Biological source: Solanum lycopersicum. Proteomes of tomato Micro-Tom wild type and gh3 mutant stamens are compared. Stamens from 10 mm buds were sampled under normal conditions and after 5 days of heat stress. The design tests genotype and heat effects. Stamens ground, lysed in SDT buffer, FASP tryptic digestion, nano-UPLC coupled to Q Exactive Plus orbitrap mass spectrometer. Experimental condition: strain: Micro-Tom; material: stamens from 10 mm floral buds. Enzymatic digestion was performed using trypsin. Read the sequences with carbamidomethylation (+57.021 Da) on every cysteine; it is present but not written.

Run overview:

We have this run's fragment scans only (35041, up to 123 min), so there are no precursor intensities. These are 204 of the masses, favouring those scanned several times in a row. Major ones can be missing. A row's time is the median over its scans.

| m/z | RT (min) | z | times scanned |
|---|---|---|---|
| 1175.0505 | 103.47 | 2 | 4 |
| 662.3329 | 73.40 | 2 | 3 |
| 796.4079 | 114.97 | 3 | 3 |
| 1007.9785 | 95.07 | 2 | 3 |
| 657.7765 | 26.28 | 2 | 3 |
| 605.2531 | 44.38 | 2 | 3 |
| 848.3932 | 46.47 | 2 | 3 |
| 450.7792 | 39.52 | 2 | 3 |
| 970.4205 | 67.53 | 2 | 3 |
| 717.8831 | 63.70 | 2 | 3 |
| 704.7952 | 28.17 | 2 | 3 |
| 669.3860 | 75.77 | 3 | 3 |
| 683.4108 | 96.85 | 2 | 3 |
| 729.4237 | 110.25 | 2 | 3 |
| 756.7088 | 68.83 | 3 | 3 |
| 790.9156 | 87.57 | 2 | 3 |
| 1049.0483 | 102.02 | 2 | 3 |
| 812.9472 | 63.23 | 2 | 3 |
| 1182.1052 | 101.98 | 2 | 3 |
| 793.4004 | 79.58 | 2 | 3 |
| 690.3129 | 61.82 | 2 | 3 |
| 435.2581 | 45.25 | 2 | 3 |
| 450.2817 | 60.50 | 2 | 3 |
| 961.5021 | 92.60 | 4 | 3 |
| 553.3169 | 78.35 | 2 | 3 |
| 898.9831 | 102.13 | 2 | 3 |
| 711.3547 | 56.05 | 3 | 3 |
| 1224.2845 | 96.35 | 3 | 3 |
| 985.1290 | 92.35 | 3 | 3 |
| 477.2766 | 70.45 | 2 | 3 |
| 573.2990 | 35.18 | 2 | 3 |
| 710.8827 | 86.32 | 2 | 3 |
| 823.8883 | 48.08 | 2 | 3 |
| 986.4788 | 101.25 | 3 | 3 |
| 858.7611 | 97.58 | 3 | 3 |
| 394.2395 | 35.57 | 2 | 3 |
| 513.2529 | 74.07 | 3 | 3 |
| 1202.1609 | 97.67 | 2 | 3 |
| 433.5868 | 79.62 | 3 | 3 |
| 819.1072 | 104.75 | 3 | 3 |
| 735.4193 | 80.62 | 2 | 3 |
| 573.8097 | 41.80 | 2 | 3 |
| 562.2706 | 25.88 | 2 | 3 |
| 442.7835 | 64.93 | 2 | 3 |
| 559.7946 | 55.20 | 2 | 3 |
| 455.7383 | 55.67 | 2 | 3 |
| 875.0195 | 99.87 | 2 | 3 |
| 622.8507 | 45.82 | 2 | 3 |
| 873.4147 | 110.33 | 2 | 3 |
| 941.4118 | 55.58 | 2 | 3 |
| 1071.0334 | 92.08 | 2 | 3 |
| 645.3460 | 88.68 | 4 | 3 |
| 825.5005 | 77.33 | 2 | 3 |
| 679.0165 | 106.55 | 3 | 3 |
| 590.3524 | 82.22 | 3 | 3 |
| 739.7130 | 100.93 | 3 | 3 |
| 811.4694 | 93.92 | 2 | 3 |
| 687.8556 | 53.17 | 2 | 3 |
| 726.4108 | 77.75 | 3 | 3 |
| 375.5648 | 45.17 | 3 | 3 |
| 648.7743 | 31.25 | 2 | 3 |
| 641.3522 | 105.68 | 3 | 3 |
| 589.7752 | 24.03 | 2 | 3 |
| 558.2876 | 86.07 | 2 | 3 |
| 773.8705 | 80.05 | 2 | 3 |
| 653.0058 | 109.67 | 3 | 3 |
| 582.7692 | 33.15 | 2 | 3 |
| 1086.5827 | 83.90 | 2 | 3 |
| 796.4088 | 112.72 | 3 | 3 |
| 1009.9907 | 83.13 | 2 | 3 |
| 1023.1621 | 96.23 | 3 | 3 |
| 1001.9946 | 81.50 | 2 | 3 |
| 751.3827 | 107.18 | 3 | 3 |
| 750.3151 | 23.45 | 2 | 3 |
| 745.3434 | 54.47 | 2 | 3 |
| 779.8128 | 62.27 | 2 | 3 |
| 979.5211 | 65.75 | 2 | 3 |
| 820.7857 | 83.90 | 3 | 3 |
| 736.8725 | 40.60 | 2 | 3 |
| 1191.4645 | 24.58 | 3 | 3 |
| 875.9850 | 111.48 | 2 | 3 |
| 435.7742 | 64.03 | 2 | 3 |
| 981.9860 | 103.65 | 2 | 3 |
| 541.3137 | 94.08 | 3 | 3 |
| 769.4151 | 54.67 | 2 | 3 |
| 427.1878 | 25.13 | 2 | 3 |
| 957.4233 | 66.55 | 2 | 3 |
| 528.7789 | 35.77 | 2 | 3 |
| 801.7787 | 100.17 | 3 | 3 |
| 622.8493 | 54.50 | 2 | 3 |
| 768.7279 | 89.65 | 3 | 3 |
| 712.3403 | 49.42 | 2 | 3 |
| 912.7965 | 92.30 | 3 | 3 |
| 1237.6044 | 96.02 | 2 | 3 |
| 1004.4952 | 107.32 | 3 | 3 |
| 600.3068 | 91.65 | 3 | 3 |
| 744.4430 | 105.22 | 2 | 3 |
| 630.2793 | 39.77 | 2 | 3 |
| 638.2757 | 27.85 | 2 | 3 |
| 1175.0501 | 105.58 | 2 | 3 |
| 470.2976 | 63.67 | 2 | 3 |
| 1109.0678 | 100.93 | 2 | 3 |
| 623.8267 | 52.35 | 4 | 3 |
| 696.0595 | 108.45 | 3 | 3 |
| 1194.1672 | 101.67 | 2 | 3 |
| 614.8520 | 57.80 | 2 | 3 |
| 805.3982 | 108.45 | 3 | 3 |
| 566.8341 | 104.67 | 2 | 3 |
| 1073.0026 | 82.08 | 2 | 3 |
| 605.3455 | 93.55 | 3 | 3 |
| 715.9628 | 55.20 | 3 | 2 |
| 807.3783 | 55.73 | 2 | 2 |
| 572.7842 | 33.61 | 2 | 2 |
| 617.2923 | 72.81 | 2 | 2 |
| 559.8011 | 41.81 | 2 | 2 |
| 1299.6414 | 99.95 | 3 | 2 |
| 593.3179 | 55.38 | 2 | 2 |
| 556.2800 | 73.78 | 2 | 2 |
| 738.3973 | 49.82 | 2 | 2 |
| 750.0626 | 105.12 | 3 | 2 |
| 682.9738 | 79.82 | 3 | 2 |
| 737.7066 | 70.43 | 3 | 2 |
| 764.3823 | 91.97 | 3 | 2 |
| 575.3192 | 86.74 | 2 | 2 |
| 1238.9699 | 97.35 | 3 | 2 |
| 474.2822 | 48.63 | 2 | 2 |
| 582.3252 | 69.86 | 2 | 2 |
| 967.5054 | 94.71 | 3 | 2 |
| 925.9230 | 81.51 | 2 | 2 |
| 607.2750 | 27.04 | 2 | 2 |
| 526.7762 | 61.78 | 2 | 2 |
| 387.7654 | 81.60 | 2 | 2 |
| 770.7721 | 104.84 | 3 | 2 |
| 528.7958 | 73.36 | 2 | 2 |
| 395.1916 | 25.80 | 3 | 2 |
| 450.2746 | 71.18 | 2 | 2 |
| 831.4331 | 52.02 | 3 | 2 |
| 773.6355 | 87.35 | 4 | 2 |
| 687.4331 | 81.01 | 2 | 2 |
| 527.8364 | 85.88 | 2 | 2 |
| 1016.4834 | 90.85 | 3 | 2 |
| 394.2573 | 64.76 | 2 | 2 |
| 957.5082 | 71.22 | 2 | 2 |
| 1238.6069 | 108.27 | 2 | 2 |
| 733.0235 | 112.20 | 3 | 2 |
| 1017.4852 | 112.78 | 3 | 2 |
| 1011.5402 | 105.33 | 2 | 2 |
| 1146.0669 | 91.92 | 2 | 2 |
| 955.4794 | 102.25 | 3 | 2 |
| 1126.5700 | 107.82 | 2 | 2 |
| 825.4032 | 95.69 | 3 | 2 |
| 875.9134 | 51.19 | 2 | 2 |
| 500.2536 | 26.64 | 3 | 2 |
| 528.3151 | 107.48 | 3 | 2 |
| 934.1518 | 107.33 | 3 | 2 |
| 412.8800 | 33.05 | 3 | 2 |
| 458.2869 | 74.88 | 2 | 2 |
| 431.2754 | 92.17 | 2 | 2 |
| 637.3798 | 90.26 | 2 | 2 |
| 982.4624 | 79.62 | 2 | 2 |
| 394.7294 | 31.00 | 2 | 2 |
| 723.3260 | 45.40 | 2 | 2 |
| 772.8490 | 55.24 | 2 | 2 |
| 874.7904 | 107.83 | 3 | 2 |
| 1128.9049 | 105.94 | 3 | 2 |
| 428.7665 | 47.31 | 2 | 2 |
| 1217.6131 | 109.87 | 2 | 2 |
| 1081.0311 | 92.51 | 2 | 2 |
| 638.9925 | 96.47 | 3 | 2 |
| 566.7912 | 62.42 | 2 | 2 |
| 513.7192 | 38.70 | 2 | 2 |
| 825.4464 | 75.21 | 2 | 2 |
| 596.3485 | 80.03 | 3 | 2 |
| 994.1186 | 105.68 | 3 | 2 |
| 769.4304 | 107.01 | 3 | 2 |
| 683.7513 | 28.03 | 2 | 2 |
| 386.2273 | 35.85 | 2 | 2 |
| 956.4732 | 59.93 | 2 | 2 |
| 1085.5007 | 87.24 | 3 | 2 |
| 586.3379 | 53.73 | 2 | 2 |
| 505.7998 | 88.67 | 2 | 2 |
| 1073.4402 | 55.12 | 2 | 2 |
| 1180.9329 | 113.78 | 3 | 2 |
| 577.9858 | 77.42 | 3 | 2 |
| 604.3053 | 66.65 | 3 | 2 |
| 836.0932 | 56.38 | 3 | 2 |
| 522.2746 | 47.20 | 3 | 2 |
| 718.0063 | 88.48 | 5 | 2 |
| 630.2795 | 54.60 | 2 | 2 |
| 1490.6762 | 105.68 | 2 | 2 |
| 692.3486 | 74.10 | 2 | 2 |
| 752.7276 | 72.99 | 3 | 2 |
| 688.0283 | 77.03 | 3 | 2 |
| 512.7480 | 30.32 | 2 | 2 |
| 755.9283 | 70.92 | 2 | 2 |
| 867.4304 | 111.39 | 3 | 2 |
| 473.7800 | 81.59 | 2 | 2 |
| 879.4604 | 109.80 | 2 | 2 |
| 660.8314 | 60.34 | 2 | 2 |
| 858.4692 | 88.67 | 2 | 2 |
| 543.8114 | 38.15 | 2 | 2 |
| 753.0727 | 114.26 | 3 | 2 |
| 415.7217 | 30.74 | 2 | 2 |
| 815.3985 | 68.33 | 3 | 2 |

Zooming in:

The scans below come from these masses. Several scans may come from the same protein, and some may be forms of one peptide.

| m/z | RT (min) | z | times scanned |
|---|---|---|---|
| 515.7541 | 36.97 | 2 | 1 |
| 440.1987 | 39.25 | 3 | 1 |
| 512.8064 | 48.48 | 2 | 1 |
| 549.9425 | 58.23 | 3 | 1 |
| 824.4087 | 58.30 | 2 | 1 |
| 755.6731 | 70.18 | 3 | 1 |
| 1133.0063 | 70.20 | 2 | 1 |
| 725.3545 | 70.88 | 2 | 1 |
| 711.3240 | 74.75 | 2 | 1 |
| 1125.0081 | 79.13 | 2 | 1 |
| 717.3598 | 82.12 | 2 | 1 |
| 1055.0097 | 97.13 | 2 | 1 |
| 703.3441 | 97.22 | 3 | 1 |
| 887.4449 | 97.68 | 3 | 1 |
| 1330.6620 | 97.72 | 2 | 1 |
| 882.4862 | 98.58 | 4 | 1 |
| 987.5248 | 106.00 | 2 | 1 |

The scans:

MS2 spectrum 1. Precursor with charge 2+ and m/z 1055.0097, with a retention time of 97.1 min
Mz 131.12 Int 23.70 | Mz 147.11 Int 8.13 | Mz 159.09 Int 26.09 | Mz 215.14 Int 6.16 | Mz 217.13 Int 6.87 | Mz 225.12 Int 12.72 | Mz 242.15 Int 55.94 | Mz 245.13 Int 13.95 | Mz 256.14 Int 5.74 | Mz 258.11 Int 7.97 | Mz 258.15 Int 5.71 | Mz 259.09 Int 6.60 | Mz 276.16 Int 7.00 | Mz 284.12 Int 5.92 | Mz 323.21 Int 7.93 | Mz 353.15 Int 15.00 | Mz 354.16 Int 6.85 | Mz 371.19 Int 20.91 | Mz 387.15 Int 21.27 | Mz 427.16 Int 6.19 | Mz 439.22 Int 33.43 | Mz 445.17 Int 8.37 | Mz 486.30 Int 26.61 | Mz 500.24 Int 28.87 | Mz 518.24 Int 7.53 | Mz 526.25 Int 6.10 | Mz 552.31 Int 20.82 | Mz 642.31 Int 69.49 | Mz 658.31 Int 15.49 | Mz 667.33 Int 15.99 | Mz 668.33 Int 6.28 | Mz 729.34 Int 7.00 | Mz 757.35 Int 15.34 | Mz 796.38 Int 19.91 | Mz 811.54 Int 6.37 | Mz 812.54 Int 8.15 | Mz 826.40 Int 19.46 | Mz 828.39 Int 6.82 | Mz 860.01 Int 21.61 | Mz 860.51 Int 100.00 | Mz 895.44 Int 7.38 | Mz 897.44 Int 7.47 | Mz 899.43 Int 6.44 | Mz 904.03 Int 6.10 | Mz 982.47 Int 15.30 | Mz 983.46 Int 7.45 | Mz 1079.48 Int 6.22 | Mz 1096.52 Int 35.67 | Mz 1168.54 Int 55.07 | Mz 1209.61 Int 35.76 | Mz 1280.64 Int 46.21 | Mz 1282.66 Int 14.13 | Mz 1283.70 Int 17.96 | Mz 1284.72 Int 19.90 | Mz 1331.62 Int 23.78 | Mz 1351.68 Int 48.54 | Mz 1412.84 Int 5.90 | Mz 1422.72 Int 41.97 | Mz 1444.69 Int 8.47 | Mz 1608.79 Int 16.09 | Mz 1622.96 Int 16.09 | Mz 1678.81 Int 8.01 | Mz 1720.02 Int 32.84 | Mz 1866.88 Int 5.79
Candidates:
1. LQEEWAAALNSVEDIYEK with an M+1 precursor (99%)
Source protein: Methylenetetrahydrofolate reductase (LOC101255258, A0A3Q7IQV2)
Explained peaks: 147.11 -> y_1; 159.09 -> imm(W); 225.12 -> b_2-NH3; 242.15 -> b_2; 258.11 -> int QE; 258.15 -> y_2-H2O; 259.09 -> int EE; 276.16 -> y_2; 354.16 -> b_3-NH3; 371.19 -> b_3; 387.15 -> int QEE; 427.16 -> int EEW-H2O; 439.22 -> y_3; 445.17 -> int EEW; 500.24 -> b_4; 552.31 -> y_4; 667.33 -> y_5; 757.35 -> b_6; 796.38 -> y_6; 828.39 -> b_7; 895.44 -> y_7; 899.43 -> b_8; 982.47 -> y_8; 1096.52 -> y_9; 1209.61 -> y_10; 1280.64 -> y_11; 1351.68 -> y_12; 1422.72 -> y_13; 1608.79 -> y_14; 1866.88 -> y_16

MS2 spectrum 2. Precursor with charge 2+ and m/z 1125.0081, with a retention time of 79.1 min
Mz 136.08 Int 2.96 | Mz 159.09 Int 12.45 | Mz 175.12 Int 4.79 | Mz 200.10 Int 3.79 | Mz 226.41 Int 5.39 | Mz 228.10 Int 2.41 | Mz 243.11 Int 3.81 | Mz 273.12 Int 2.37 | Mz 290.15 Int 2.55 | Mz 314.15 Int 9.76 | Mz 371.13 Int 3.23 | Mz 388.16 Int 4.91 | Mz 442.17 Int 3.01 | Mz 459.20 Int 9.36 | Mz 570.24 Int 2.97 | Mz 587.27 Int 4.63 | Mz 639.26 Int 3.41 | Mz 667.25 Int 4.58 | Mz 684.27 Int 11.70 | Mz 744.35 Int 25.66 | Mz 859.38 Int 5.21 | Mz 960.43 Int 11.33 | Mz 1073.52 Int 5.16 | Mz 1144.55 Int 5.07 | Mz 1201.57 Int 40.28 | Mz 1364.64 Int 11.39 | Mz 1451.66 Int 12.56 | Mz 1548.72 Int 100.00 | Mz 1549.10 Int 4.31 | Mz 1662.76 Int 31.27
Candidates:
1. WSNAQNPSYGALTDYQFMR (99%)
Source protein: Methylenetetrahydrofolate reductase (LOC101255258, A0A3Q7IQV2)
Explained peaks: 136.08 -> imm(Y); 159.09 -> imm(W); 175.12 -> y_1; 200.10 -> int AQ; 243.11 -> int QN; 273.12 -> int SNA; 314.15 -> int NAQ; 371.13 -> b_3-NH3; 388.16 -> b_3; 442.17 -> b_4-NH3; 459.20 -> b_4; 570.24 -> b_5-NH3; 587.27 -> b_5; 684.27 -> b_6-NH3; 744.35 -> y_5; 859.38 -> y_6; 960.43 -> y_7; 1073.52 -> y_8; 1144.55 -> y_9; 1201.57 -> y_10; 1364.64 -> y_11; 1451.66 -> y_12; 1548.72 -> y_13; 1662.76 -> y_14

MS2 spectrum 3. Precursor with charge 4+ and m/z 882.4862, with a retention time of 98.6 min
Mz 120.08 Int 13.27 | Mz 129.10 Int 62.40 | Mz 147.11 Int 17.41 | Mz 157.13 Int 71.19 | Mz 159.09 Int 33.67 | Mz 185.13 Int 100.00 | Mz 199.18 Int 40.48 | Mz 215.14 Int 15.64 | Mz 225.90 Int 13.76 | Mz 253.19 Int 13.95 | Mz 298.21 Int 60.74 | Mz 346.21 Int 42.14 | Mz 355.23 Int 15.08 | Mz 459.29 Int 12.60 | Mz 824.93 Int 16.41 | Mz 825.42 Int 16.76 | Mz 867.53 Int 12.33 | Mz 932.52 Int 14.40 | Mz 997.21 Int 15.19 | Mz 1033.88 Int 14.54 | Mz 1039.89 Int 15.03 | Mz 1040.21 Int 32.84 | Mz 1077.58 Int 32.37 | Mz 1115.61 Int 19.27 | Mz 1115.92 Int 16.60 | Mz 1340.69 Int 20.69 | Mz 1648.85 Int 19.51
Candidates:
1. IALIQQFVRPENLDIKPTFQNESSWLLAQK (60%)
Source protein: VPS9 domain-containing protein (LOC101253937, A0A3Q7F6P1), if the peptide is right
Explained peaks: 120.08 -> imm(F); 129.10 -> y_1-H2O; 147.11 -> y_1; 157.13 -> a_2; 159.09 -> imm(W); 185.13 -> b_2; 298.21 -> b_3; 346.21 -> y_3; 355.23 -> int LIQ; 459.29 -> y_4; 824.93 -> y_14++; 932.52 -> y_8; 1648.85 -> y_14

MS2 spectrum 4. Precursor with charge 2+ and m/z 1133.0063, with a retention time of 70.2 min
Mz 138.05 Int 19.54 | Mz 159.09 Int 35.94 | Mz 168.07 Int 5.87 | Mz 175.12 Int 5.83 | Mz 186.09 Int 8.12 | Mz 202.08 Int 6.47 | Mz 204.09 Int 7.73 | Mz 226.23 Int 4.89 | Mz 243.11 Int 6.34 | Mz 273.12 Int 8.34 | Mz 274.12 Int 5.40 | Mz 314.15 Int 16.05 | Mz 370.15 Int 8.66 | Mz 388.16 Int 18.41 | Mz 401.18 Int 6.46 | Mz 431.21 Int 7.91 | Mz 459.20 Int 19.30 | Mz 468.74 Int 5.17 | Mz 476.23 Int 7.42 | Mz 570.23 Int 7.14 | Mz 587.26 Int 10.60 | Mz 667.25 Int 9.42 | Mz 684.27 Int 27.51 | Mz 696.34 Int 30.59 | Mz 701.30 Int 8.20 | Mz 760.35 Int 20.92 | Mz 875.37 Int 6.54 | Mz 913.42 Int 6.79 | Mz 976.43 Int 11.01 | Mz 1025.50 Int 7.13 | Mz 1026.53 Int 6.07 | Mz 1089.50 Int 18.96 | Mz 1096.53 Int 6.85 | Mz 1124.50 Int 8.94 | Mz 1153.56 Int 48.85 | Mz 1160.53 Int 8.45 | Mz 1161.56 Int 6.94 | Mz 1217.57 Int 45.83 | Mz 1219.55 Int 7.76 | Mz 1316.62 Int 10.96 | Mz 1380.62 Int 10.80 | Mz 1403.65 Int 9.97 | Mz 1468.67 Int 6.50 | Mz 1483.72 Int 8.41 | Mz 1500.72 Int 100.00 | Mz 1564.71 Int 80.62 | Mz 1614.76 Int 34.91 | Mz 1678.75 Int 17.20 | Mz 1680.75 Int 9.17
Compared with scan 2, the neutral mass is about 16.00 Da heavier. Shared peaks include that scan's b_3, b_4, b_5 and y_1. Shifted by that mass: scan 2's y_5 to 760.35, y_6 to 875.37, y_7 to 976.43, y_8 to 1089.50, y_9 to 1160.53.
Candidates:
1. WSNAQNPSYGALTDYQFM(+15.99)R (99%)
Source protein: Methylenetetrahydrofolate reductase (LOC101255258, A0A3Q7IQV2)
Explained peaks: 159.09 -> imm(W); 175.12 -> y_1; 186.09 -> int NA; 202.08 -> int SN; 243.11 -> int QN; 273.12 -> int SNA; 274.12 -> b_2; 314.15 -> int NAQ; 370.15 -> b_3-H2O; 388.16 -> b_3; 431.21 -> a_4; 459.20 -> b_4; 570.23 -> b_5-NH3; 587.26 -> b_5; 684.27 -> b_6-NH3; 696.34 -> y_5-CH4SO; 701.30 -> b_6; 760.35 -> y_5; 875.37 -> y_6; 976.43 -> y_7; 1089.50 -> y_8; 1124.50 -> precursor-NH3++; 1153.56 -> y_10-CH4SO; 1160.53 -> y_9; 1217.57 -> y_10; 1380.62 -> y_11; 1500.72 -> y_13-CH4SO; 1564.71 -> y_13; 1614.76 -> y_14-CH4SO; 1678.75 -> y_14

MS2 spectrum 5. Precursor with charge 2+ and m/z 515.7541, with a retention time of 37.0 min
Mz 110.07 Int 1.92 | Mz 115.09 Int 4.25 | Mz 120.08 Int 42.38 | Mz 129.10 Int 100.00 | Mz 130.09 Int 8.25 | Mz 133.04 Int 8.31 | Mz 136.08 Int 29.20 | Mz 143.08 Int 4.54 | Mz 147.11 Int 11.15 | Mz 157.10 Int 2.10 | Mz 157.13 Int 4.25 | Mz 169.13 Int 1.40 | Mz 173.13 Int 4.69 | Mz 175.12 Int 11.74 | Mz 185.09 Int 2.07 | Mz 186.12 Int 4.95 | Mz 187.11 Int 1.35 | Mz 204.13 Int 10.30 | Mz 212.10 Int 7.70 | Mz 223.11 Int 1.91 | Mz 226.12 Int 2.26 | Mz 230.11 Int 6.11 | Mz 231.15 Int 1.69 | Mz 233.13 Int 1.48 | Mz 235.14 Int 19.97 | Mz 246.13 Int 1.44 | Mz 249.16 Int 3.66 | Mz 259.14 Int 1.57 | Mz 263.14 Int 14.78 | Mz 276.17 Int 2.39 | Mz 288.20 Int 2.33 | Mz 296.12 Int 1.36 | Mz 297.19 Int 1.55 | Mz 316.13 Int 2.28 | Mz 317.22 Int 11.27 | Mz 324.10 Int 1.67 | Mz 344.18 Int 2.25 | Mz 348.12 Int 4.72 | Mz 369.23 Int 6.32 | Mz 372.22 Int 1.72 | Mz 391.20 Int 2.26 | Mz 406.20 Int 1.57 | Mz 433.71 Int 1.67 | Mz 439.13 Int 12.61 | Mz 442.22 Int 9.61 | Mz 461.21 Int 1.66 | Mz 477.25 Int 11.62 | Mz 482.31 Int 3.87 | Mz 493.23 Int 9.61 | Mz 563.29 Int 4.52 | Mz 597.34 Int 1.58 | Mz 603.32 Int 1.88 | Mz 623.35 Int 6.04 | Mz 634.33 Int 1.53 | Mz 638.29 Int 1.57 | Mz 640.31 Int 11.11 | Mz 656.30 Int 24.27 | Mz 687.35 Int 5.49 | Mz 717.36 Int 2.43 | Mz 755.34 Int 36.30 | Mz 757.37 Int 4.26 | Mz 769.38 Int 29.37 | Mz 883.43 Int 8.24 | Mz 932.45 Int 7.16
Candidates:
1. FKDYCLGK (99%)
Source protein: Methylenetetrahydrofolate reductase (LOC101255258, A0A3Q7IQV2)
Explained peaks: 120.08 -> imm(F); 129.10 -> y_1-H2O; 130.09 -> y_1-NH3; 133.04 -> imm(C(cam)); 136.08 -> imm(Y); 147.11 -> y_1; 186.12 -> y_2-H2O; 187.11 -> y_2-NH3; 204.13 -> y_2; 259.14 -> b_2-NH3; 276.17 -> b_2; 317.22 -> y_3; 391.20 -> b_3; 433.71 -> y_7-NH3++; 439.13 -> int DYC; 442.22 -> y_7++; 477.25 -> y_4; 640.31 -> y_5; 755.34 -> y_6; 883.43 -> y_7

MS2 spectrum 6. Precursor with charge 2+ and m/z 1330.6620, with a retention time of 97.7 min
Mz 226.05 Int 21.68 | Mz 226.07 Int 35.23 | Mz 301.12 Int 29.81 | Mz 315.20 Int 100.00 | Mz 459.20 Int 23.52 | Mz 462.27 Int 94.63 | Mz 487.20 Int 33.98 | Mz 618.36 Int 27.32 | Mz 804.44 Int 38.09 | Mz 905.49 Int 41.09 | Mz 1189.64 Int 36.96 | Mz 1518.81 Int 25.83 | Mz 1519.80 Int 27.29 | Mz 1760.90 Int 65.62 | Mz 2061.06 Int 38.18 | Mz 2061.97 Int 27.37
Candidates:
1. EGNWISNVNQTDINAVTWGVFPAK (90%)
Source protein: Methylenetetrahydrofolate reductase (LOC101255258, A0A3Q7IQV2)
Explained peaks: 301.12 -> b_3; 315.20 -> y_3; 462.27 -> y_4; 487.20 -> b_4; 618.36 -> y_6; 804.44 -> y_7; 905.49 -> y_8; 1189.64 -> y_11; 1518.81 -> y_14; 1760.90 -> y_16; 2061.06 -> y_19

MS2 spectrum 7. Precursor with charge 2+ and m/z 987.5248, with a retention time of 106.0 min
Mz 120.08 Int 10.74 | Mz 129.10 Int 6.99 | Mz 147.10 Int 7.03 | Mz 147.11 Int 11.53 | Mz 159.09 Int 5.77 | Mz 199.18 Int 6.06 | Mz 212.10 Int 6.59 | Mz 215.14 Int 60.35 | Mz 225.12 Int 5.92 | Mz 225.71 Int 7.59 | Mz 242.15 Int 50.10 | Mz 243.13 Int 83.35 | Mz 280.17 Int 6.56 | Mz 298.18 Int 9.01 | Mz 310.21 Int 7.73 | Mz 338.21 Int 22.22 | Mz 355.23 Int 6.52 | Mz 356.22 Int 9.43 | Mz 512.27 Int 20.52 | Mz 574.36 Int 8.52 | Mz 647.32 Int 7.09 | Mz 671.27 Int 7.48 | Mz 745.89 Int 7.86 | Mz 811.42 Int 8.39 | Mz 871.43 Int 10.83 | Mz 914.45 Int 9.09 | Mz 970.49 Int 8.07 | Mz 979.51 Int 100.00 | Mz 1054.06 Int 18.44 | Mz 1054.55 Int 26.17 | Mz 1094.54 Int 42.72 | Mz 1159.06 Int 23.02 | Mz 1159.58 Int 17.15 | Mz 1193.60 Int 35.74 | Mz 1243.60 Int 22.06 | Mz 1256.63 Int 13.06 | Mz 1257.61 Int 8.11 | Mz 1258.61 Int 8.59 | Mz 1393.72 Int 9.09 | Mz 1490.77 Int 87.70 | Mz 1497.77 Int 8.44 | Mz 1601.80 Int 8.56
Candidates:
1. EIIQPTVVDPASFMIWK (99%)
Source protein: Methylenetetrahydrofolate reductase (LOC101255258, A0A3Q7IQV2)
Explained peaks: 120.08 -> imm(F); 129.10 -> y_1-H2O; 147.11 -> y_1; 159.09 -> imm(W); 215.14 -> a_2; 225.12 -> b_2-H2O; 242.15 -> int IQ; 243.13 -> b_2; 280.17 -> int PTV-H2O; 298.18 -> int PTV; 338.21 -> b_3-H2O; 355.23 -> int IIQ; 356.22 -> b_3; 512.27 -> int PTVVD; 647.32 -> int PASFMI; 745.89 -> y_13++; 811.42 -> y_6; 979.51 -> y_8; 1094.54 -> y_9; 1193.60 -> y_10; 1393.72 -> y_12; 1490.77 -> y_13; 1601.80 -> y_14-NH3

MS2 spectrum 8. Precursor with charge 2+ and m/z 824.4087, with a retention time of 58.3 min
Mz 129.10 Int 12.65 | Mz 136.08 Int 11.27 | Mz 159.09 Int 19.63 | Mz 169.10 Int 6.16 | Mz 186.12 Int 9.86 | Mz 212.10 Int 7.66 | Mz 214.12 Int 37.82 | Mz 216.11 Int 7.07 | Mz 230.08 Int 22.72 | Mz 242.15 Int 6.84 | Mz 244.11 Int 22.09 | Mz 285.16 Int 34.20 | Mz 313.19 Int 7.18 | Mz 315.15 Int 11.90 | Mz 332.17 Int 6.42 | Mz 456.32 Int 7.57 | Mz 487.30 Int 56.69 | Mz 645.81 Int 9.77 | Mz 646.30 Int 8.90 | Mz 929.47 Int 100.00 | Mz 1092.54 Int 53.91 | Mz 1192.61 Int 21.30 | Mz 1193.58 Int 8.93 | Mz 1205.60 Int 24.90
Candidates:
1. GWAQLYPETDPSRK (90%)
Source protein: Methylenetetrahydrofolate reductase (LOC101255258, A0A3Q7IQV2)
Explained peaks: 129.10 -> y_1-H2O; 136.08 -> imm(Y); 159.09 -> imm(W); 216.11 -> a_2; 242.15 -> int QL; 244.11 -> b_2; 313.19 -> int AQL; 315.15 -> b_3; 487.30 -> y_4; 929.47 -> y_8; 1092.54 -> y_9

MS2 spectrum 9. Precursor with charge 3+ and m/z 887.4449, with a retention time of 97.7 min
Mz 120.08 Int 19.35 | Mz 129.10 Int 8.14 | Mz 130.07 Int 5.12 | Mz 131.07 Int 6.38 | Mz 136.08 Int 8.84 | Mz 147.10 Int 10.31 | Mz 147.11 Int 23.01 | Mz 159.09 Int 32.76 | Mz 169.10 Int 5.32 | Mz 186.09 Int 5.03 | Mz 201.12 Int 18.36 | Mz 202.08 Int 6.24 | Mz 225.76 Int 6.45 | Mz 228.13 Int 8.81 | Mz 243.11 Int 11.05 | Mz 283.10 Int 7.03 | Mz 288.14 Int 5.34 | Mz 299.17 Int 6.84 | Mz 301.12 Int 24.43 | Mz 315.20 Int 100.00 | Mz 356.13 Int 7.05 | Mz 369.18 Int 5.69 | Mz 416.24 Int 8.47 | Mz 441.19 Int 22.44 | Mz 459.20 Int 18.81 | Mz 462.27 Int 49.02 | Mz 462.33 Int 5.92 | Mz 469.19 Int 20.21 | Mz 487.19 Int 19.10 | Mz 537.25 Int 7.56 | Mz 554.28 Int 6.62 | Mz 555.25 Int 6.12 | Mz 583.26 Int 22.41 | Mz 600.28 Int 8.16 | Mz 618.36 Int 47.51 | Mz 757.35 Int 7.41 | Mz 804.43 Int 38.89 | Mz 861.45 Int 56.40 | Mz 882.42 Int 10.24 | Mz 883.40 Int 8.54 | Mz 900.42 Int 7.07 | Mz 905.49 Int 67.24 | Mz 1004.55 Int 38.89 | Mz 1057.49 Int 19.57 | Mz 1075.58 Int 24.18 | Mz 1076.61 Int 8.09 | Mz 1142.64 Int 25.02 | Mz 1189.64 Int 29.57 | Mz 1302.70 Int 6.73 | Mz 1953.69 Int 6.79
Same neutral mass as scan 6, in a different charge state and at about the same time. Shared peaks include scan 6's b_3, b_4, y_3, y_4, y_6, y_7, y_8 and y_11.
Candidates:
1. EGNWISNVNQTDINAVTWGVFPAK (99%)
Source protein: Methylenetetrahydrofolate reductase (LOC101255258, A0A3Q7IQV2)
Explained peaks: 120.08 -> imm(F); 129.10 -> y_1-H2O; 147.11 -> y_1; 159.09 -> imm(W); 169.10 -> int PA; 186.09 -> int NA; 201.12 -> y_2-NH3; 202.08 -> int SN; 228.13 -> int IN; 243.11 -> int NQ; 283.10 -> b_3-H2O; 288.14 -> int TW; 301.12 -> b_3; 315.20 -> y_3; 459.20 -> a_4; 462.27 -> y_4; 469.19 -> b_4-H2O; 487.19 -> b_4; 583.26 -> b_5-NH3; 600.28 -> b_5; 618.36 -> y_6; 804.43 -> y_7; 882.42 -> b_8-H2O; 883.40 -> b_8-NH3; 900.42 -> b_8; 905.49 -> y_8; 1004.55 -> y_9; 1075.58 -> y_10; 1189.64 -> y_11; 1302.70 -> y_12

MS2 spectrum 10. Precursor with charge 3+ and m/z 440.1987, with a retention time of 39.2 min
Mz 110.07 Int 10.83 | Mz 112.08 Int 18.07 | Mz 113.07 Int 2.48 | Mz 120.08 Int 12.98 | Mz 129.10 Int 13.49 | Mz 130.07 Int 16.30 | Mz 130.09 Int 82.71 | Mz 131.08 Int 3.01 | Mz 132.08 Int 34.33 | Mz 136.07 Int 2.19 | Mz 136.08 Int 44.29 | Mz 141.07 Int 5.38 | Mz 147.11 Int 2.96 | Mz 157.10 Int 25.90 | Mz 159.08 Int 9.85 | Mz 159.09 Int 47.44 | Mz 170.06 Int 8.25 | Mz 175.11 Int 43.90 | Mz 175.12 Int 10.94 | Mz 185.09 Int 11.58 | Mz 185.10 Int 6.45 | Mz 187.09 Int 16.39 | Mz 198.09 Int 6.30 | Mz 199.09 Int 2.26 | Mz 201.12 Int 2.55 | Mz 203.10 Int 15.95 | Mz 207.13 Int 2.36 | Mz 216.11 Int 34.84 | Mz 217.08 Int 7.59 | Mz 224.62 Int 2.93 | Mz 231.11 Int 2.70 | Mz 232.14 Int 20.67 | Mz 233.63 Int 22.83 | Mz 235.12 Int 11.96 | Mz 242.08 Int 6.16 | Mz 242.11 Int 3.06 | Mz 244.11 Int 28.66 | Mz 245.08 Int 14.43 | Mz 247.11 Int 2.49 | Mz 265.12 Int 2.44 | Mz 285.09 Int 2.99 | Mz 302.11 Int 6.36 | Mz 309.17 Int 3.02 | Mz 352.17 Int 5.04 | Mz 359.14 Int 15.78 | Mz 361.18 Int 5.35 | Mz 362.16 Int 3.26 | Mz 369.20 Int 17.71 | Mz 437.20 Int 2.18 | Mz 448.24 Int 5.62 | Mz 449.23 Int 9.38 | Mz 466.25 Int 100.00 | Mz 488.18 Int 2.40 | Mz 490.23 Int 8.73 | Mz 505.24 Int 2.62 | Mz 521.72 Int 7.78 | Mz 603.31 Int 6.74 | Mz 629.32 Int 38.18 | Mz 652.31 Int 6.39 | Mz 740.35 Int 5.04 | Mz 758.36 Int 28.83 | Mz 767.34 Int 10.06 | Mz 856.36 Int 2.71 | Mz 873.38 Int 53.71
Candidates:
1. TTGWDEYPHGR (99%)
Source protein: Methylenetetrahydrofolate reductase (LOC101255258, A0A3Q7IQV2)
Explained peaks: 110.07 -> imm(H); 131.08 -> int TG-CO; 136.08 -> imm(Y); 141.07 -> int TG-H2O; 159.08 -> int TG; 159.09 -> imm(W); 175.11 -> a_2; 175.12 -> y_1; 185.09 -> b_2-H2O; 185.10 -> y_3++; 203.10 -> b_2; 207.13 -> int PH-CO; 216.11 -> int GW-CO; 217.08 -> int DE-CO; 232.14 -> y_2; 233.63 -> y_4++; 235.12 -> int PH; 242.11 -> b_3-H2O; 244.11 -> int GW; 245.08 -> int DE; 302.11 -> int WD; 352.17 -> y_3-NH3; 359.14 -> int GWD; 369.20 -> y_3; 437.20 -> y_7++; 448.24 -> y_4-H2O; 449.23 -> y_4-NH3; 466.25 -> y_4; 488.18 -> int GWDE; 521.72 -> y_8-NH3++; 629.32 -> y_5; 740.35 -> y_6-H2O; 758.36 -> y_6; 856.36 -> y_7-NH3; 873.38 -> y_7

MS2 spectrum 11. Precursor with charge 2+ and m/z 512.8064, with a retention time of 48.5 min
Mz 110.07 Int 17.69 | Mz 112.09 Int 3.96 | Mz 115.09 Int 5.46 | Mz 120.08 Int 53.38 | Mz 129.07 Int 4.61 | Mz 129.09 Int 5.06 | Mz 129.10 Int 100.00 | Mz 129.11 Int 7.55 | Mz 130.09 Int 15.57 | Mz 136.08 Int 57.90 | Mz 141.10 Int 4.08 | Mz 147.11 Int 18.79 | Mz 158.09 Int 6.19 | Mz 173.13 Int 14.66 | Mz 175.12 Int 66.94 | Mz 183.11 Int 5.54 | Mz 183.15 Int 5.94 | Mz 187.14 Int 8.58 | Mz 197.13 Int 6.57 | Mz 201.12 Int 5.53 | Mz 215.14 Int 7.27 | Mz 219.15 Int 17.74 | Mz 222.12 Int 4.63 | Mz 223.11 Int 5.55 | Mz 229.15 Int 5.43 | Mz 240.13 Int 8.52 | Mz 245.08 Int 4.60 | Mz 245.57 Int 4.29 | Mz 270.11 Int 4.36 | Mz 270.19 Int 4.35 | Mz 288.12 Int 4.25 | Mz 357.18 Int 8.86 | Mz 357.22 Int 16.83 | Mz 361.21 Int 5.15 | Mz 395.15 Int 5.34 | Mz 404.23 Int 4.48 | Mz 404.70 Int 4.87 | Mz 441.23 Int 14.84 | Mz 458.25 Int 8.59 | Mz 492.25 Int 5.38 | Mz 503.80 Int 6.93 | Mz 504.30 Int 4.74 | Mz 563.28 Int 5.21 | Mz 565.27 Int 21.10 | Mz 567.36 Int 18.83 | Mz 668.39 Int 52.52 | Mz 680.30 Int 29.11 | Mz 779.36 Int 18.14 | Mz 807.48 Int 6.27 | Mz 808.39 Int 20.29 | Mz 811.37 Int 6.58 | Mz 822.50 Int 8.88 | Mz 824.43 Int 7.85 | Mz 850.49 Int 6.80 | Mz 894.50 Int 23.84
Candidates:
1. ISRPLPWR (90%)
Source protein: Methylenetetrahydrofolate reductase (LOC101255258, A0A3Q7IQV2)
Explained peaks: 112.09 -> imm(R-NH3); 129.11 -> imm(R); 158.09 -> y_1-NH3; 173.13 -> a_2; 175.12 -> y_1; 183.11 -> b_2-H2O; 201.12 -> b_2; 357.22 -> b_3; 404.23 -> y_6-NH3++; 441.23 -> y_3-NH3; 458.25 -> y_3; 503.80 -> precursor-H2O++; 504.30 -> precursor-NH3++; 567.36 -> b_5; 668.39 -> y_5; 822.50 -> a_7; 850.49 -> b_7; 894.50 -> y_7-NH3

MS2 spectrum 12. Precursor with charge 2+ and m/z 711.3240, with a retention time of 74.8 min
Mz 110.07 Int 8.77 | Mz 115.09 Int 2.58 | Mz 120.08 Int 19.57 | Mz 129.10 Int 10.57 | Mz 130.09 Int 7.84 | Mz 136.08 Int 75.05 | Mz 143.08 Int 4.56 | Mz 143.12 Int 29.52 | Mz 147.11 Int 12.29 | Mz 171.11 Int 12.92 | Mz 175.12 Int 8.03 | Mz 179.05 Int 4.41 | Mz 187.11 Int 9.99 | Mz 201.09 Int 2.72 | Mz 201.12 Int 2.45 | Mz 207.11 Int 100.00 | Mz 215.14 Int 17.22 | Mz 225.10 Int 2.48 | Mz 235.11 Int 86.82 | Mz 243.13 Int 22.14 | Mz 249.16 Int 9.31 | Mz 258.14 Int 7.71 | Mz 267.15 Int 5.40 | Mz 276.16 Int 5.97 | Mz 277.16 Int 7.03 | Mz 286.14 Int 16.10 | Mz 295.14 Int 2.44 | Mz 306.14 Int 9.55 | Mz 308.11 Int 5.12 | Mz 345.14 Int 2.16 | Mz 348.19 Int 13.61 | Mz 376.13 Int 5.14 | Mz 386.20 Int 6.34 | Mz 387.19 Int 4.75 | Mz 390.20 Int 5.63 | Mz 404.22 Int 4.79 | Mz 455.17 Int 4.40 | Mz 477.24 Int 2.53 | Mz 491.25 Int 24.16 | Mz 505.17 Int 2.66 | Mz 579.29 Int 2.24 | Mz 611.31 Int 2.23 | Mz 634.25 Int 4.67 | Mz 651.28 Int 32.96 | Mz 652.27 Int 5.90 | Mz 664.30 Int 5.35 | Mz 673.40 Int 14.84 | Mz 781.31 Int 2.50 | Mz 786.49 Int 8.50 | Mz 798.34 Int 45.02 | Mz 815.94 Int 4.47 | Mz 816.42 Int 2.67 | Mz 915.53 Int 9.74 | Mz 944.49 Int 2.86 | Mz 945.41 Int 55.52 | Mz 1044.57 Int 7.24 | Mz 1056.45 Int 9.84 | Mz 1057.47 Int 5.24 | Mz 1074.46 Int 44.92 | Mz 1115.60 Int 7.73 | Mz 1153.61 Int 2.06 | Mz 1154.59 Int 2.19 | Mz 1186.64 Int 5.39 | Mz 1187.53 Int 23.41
Candidates:
1. AYLEFFCSQEK (99%)
Source protein: Methylenetetrahydrofolate reductase (LOC101255258, A0A3Q7IQV2)
Explained peaks: 120.08 -> imm(F); 129.10 -> y_1-H2O; 130.09 -> y_1-NH3; 136.08 -> imm(Y); 147.11 -> y_1; 207.11 -> a_2; 215.14 -> int LE-CO; 235.11 -> b_2; 243.13 -> int LE; 249.16 -> int YL-CO; 258.14 -> y_2-H2O; 267.15 -> int FF-CO; 276.16 -> y_2; 277.16 -> int YL; 295.14 -> int FF; 308.11 -> int FC; 345.14 -> int SQE; 348.19 -> b_3; 376.13 -> int CSQ; 386.20 -> y_3-H2O; 387.19 -> y_3-NH3; 390.20 -> int LEF; 404.22 -> y_3; 455.17 -> int FFC; 477.24 -> b_4; 491.25 -> y_4; 505.17 -> int CSQE; 634.25 -> y_5-NH3; 651.28 -> y_5; 798.34 -> y_6; 945.41 -> y_7; 1056.45 -> y_8-H2O; 1074.46 -> y_8; 1187.53 -> y_9

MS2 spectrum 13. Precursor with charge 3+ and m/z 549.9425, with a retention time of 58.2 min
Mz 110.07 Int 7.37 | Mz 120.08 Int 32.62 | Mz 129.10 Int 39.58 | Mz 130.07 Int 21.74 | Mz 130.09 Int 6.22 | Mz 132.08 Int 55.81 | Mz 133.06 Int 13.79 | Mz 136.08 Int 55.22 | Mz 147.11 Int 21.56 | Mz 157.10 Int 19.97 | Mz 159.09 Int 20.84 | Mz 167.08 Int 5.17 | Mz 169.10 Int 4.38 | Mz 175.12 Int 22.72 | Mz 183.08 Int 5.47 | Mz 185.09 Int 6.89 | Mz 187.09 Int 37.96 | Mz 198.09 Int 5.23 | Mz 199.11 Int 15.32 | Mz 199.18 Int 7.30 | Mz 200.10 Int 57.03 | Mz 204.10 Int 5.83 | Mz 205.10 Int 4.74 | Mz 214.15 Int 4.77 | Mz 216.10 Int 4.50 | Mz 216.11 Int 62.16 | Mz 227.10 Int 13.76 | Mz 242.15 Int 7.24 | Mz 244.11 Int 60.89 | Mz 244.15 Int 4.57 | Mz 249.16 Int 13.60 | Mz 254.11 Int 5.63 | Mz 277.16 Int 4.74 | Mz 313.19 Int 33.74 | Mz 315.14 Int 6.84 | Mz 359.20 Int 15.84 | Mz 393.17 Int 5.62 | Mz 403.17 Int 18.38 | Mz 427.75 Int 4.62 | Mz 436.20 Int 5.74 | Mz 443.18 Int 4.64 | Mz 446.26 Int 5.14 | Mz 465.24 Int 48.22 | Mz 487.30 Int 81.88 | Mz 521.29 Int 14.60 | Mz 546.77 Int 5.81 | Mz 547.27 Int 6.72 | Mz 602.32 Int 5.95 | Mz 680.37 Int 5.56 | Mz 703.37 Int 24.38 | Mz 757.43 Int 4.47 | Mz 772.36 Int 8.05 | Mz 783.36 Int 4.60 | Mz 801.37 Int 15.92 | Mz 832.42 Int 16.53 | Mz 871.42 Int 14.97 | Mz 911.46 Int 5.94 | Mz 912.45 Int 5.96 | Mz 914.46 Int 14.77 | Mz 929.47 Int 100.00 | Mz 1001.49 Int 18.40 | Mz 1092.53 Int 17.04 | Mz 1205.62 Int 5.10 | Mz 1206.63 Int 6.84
Same neutral mass as scan 8, in a different charge state and at about the same time. The peaks in common include that scan's b_2, b_3, y_4, y_8 and y_9.
Candidates:
1. GWAQLYPETDPSRK (99%)
Source protein: Methylenetetrahydrofolate reductase (LOC101255258, A0A3Q7IQV2)
Explained peaks: 129.10 -> y_1-H2O; 130.09 -> y_1-NH3; 136.08 -> imm(Y); 147.11 -> y_1; 157.10 -> int PS-CO; 159.09 -> imm(W); 167.08 -> int PS-H2O; 185.09 -> int PS; 199.11 -> int PE-CO; 200.10 -> int AQ; 214.15 -> int QL-CO; 216.11 -> a_2; 227.10 -> int PE; 242.15 -> int QL; 244.11 -> b_2; 244.15 -> y_4++; 249.16 -> int LY-CO; 277.16 -> int LY; 313.19 -> int AQL; 315.14 -> b_3; 443.18 -> int PETD; 465.24 -> y_8++; 487.30 -> y_4; 546.77 -> y_9++; 547.27 -> y_9++ iso1; 602.32 -> y_5; 703.37 -> y_6; 832.42 -> y_7; 911.46 -> y_8-H2O; 912.45 -> y_8-NH3; 929.47 -> y_8; 1092.53 -> y_9; 1205.62 -> y_10; 1206.63 -> y_10 iso1

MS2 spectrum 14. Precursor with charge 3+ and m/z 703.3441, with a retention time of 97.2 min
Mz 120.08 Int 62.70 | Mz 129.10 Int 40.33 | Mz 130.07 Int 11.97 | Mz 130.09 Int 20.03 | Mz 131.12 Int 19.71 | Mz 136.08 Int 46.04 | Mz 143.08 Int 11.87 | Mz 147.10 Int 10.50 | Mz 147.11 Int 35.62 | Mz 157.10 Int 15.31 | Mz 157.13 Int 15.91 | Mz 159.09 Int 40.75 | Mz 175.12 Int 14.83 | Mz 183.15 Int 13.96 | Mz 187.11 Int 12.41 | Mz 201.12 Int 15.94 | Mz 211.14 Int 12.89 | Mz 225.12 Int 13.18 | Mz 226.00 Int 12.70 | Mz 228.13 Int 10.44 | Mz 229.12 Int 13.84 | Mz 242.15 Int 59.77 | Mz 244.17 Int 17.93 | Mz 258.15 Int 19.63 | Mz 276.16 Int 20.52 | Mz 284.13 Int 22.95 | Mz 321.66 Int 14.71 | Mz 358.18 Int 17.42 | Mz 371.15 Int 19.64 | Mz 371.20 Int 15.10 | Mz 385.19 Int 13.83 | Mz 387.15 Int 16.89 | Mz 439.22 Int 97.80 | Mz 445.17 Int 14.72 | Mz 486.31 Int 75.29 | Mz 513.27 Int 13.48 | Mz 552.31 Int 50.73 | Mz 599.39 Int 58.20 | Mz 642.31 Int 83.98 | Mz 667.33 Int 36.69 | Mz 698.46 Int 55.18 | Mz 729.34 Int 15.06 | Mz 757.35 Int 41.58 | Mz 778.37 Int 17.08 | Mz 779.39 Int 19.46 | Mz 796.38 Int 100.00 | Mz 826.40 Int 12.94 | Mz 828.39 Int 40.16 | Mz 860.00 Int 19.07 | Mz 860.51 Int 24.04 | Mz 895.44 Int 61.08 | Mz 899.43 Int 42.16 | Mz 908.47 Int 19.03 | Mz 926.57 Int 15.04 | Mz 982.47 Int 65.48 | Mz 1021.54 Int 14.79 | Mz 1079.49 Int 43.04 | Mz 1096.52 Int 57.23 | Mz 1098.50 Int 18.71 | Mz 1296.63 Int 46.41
Candidates:
1. LQEEWAAALNSVEDIYEK (99%)
Source protein: Methylenetetrahydrofolate reductase (LOC101255258, A0A3Q7IQV2)
Explained peaks: 129.10 -> y_1-H2O; 130.09 -> y_1-NH3; 136.08 -> imm(Y); 143.08 -> int AA; 147.11 -> y_1; 159.09 -> imm(W); 187.11 -> int SV; 201.12 -> int VE-CO; 225.12 -> b_2-NH3; 228.13 -> int LN; 229.12 -> int VE; 242.15 -> b_2; 258.15 -> y_2-H2O; 276.16 -> y_2; 371.20 -> b_3; 387.15 -> int QEE; 439.22 -> y_3; 445.17 -> int EEW; 552.31 -> y_4; 667.33 -> y_5; 757.35 -> b_6; 778.37 -> y_6-H2O; 796.38 -> y_6; 828.39 -> b_7; 895.44 -> y_7; 899.43 -> b_8; 982.47 -> y_8; 1079.49 -> y_9-NH3; 1096.52 -> y_9

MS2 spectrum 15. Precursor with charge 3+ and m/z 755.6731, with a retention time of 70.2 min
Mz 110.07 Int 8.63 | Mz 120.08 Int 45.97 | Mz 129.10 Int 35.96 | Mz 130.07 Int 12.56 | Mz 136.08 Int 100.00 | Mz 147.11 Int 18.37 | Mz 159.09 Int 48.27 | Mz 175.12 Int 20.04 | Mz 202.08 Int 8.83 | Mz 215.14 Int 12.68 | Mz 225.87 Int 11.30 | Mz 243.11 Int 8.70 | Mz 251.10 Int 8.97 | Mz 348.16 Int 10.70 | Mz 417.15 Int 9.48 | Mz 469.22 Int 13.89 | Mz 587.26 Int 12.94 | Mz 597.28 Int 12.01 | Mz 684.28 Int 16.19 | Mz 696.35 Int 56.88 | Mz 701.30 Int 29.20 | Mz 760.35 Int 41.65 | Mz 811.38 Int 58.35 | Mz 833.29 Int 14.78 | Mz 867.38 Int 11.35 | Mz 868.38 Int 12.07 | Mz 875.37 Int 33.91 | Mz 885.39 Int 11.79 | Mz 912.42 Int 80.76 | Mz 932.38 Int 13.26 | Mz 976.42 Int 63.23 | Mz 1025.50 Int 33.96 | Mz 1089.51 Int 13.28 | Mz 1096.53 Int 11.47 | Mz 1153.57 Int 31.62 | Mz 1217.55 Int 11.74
The same neutral mass as scan 4, in a different charge state and at about the same time. The peaks in common include scan 4's b_5, b_6, y_1, y_5, y_6, y_7, y_8 and y_10.
Candidates:
1. WSNAQNPSYGALTDYQFM(+15.99)R (99%)
Source protein: Methylenetetrahydrofolate reductase (LOC101255258, A0A3Q7IQV2)
Explained peaks: 120.08 -> imm(F); 136.08 -> imm(Y); 159.09 -> imm(W); 175.12 -> y_1; 202.08 -> int SN; 215.14 -> int LT; 243.11 -> int QN; 251.10 -> int SY; 348.16 -> int PSY; 469.22 -> y_3; 587.26 -> b_5; 597.28 -> y_4; 684.28 -> b_6-NH3; 696.35 -> y_5-CH4SO; 701.30 -> b_6; 760.35 -> y_5; 811.38 -> y_6-CH4SO; 867.38 -> b_8-H2O; 868.38 -> b_8-H2O iso1; 875.37 -> y_6; 885.39 -> b_8; 912.42 -> y_7-CH4SO; 976.42 -> y_7; 1025.50 -> y_8-CH4SO; 1089.51 -> y_8; 1153.57 -> y_10-CH4SO; 1217.55 -> y_10

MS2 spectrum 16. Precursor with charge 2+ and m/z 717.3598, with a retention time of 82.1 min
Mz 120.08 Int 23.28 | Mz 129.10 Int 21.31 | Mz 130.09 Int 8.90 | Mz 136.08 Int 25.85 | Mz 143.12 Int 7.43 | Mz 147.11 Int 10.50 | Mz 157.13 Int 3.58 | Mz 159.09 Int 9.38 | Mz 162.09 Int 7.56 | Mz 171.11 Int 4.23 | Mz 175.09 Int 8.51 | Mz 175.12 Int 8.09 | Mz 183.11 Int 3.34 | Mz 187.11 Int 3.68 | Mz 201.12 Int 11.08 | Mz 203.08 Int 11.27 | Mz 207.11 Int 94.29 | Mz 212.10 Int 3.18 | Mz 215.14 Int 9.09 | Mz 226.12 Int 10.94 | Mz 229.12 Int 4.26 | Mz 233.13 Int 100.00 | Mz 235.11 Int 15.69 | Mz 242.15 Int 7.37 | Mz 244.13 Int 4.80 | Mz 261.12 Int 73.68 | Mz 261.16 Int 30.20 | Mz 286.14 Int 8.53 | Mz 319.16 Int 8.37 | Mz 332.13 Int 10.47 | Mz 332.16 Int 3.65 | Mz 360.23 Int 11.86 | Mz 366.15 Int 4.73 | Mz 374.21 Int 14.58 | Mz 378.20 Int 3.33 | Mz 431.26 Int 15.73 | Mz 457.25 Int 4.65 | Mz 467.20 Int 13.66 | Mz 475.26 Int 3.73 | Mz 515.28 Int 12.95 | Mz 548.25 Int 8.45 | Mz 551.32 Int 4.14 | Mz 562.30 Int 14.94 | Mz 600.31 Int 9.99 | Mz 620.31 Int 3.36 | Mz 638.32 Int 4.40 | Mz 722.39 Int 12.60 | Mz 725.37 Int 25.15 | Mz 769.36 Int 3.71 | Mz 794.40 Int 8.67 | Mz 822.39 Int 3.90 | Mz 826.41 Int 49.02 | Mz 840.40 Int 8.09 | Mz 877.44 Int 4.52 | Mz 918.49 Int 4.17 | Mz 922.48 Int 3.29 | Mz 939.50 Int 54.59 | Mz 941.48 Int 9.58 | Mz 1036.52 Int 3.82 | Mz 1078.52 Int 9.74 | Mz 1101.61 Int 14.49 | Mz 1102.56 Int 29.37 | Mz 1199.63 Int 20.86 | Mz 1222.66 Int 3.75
Candidates:
1. SFPYLTYMAVNK (99%)
Source protein: Methylenetetrahydrofolate reductase (LOC101255258, A0A3Q7IQV2)
Explained peaks: 120.08 -> imm(F); 129.10 -> y_1-H2O; 130.09 -> y_1-NH3; 136.08 -> imm(Y); 143.12 -> int AV-CO; 147.11 -> y_1; 171.11 -> int AV; 175.09 -> int MA-CO; 203.08 -> int MA; 207.11 -> a_2; 215.14 -> int LT; 233.13 -> int PY-CO; 235.11 -> b_2; 244.13 -> y_2-NH3; 261.12 -> int PY; 261.16 -> y_2; 332.16 -> b_3; 360.23 -> y_3; 366.15 -> int YMA; 374.21 -> int PYL; 378.20 -> int YLT; 431.26 -> y_4; 467.20 -> int TYMA; 475.26 -> int PYLT; 562.30 -> y_5; 600.31 -> y_10++; 638.32 -> int PYLTY; 725.37 -> y_6; 769.36 -> int PYLTYM; 826.41 -> y_7; 922.48 -> y_8-NH3; 939.50 -> y_8; 1102.56 -> y_9; 1199.63 -> y_10

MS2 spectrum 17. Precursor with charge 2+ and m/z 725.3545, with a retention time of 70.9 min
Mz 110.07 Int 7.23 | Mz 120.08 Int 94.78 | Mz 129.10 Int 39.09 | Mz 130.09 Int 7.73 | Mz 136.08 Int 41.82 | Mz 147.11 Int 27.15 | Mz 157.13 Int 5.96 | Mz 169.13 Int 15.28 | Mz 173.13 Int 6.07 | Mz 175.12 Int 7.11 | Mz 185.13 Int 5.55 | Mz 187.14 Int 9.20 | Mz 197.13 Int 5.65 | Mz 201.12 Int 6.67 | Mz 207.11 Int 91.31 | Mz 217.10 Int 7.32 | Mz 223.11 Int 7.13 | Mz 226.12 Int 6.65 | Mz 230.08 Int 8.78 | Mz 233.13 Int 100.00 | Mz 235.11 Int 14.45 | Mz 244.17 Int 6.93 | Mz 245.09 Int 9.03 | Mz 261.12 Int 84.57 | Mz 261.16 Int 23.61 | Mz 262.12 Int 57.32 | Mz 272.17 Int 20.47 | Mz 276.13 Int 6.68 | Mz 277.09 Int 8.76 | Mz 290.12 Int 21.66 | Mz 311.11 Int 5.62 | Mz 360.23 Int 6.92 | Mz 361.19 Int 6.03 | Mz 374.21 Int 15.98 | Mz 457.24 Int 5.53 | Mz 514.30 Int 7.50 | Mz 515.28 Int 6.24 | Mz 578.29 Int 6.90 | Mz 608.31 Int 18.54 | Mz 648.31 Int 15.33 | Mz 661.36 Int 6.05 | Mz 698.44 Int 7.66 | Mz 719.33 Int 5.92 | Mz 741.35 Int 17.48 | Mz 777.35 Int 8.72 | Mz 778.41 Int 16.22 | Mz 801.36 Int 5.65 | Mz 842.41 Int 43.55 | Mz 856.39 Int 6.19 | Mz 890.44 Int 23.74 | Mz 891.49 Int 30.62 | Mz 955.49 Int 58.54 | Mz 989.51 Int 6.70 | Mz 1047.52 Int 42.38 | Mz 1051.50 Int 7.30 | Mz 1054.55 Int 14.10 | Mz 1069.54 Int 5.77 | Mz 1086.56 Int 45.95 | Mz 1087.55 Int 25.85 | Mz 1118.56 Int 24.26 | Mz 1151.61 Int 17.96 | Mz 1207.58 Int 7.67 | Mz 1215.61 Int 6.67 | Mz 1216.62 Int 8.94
Compared with scan 16, the neutral mass is about 15.99 Da heavier. Recurring here: that scan's b_2, y_1, y_2 and y_3. Moved by the same mass: scan 16's y_5 to 578.29, y_6 to 741.35, y_7 to 842.41, y_8 to 955.49, y_9 to 1118.56.
Candidates:
1. SFPYLTYM(+15.99)AVNK (99%)
Source protein: Methylenetetrahydrofolate reductase (LOC101255258, A0A3Q7IQV2)
Explained peaks: 120.08 -> imm(F); 129.10 -> y_1-H2O; 130.09 -> y_1-NH3; 136.08 -> imm(Y); 147.11 -> y_1; 207.11 -> a_2; 217.10 -> b_2-H2O; 235.11 -> b_2; 261.16 -> y_2; 360.23 -> y_3; 374.21 -> int PYL; 514.30 -> y_5-CH4SO; 578.29 -> y_5; 608.31 -> b_5; 741.35 -> y_6; 778.41 -> y_7-CH4SO; 842.41 -> y_7; 891.49 -> y_8-CH4SO; 955.49 -> y_8; 1054.55 -> y_9-CH4SO; 1118.56 -> y_9; 1151.61 -> y_10-CH4SO; 1215.61 -> y_10; 1216.62 -> y_10 iso1

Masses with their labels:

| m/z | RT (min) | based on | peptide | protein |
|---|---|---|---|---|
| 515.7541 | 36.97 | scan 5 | FKDYCLGK | Methylenetetrahydrofolate reductase (A0A3Q7IQV2) |
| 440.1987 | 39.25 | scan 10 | TTGWDEYPHGR | Methylenetetrahydrofolate reductase (A0A3Q7IQV2) |
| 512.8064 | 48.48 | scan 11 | ISRPLPWR | Methylenetetrahydrofolate reductase (A0A3Q7IQV2) |
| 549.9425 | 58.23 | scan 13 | GWAQLYPETDPSRK | Methylenetetrahydrofolate reductase (A0A3Q7IQV2) |
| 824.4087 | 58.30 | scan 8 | GWAQLYPETDPSRK | Methylenetetrahydrofolate reductase (A0A3Q7IQV2) |
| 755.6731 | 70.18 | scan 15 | WSNAQNPSYGALTDYQFM(+15.99)R | Methylenetetrahydrofolate reductase (A0A3Q7IQV2) |
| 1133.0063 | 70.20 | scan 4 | WSNAQNPSYGALTDYQFM(+15.99)R | Methylenetetrahydrofolate reductase (A0A3Q7IQV2) |
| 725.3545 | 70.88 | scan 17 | SFPYLTYM(+15.99)AVNK | Methylenetetrahydrofolate reductase (A0A3Q7IQV2) |
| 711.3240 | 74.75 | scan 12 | AYLEFFCSQEK | Methylenetetrahydrofolate reductase (A0A3Q7IQV2) |
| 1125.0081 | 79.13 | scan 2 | WSNAQNPSYGALTDYQFMR | Methylenetetrahydrofolate reductase (A0A3Q7IQV2) |
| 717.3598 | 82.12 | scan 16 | SFPYLTYMAVNK | Methylenetetrahydrofolate reductase (A0A3Q7IQV2) |
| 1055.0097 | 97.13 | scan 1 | LQEEWAAALNSVEDIYEK with an M+1 precursor | Methylenetetrahydrofolate reductase (A0A3Q7IQV2) |
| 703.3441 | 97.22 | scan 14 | LQEEWAAALNSVEDIYEK | Methylenetetrahydrofolate reductase (A0A3Q7IQV2) |
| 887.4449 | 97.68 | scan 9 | EGNWISNVNQTDINAVTWGVFPAK | Methylenetetrahydrofolate reductase (A0A3Q7IQV2) |
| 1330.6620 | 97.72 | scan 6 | EGNWISNVNQTDINAVTWGVFPAK | Methylenetetrahydrofolate reductase (A0A3Q7IQV2) |
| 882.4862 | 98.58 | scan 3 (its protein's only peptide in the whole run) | IALIQQFVRPENLDIKPTFQNESSWLLAQK (uncertain) | VPS9 domain-containing protein (A0A3Q7F6P1), if the peptide is right (rests on one peptide) |
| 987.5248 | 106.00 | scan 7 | EIIQPTVVDPASFMIWK | Methylenetetrahydrofolate reductase (A0A3Q7IQV2) |

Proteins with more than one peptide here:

- Scans 1, 2, 4, 5, 6, 7, 8, 9, 10, 11, 12, 13, 14, 15, 16 and 17: 10 peptides of Methylenetetrahydrofolate reductase (LOC101255258, A0A3Q7IQV2). These scans cover residues 308-315, 343-372, 380-405, 468-478, 488-540 and 550-563 of its 594 residues.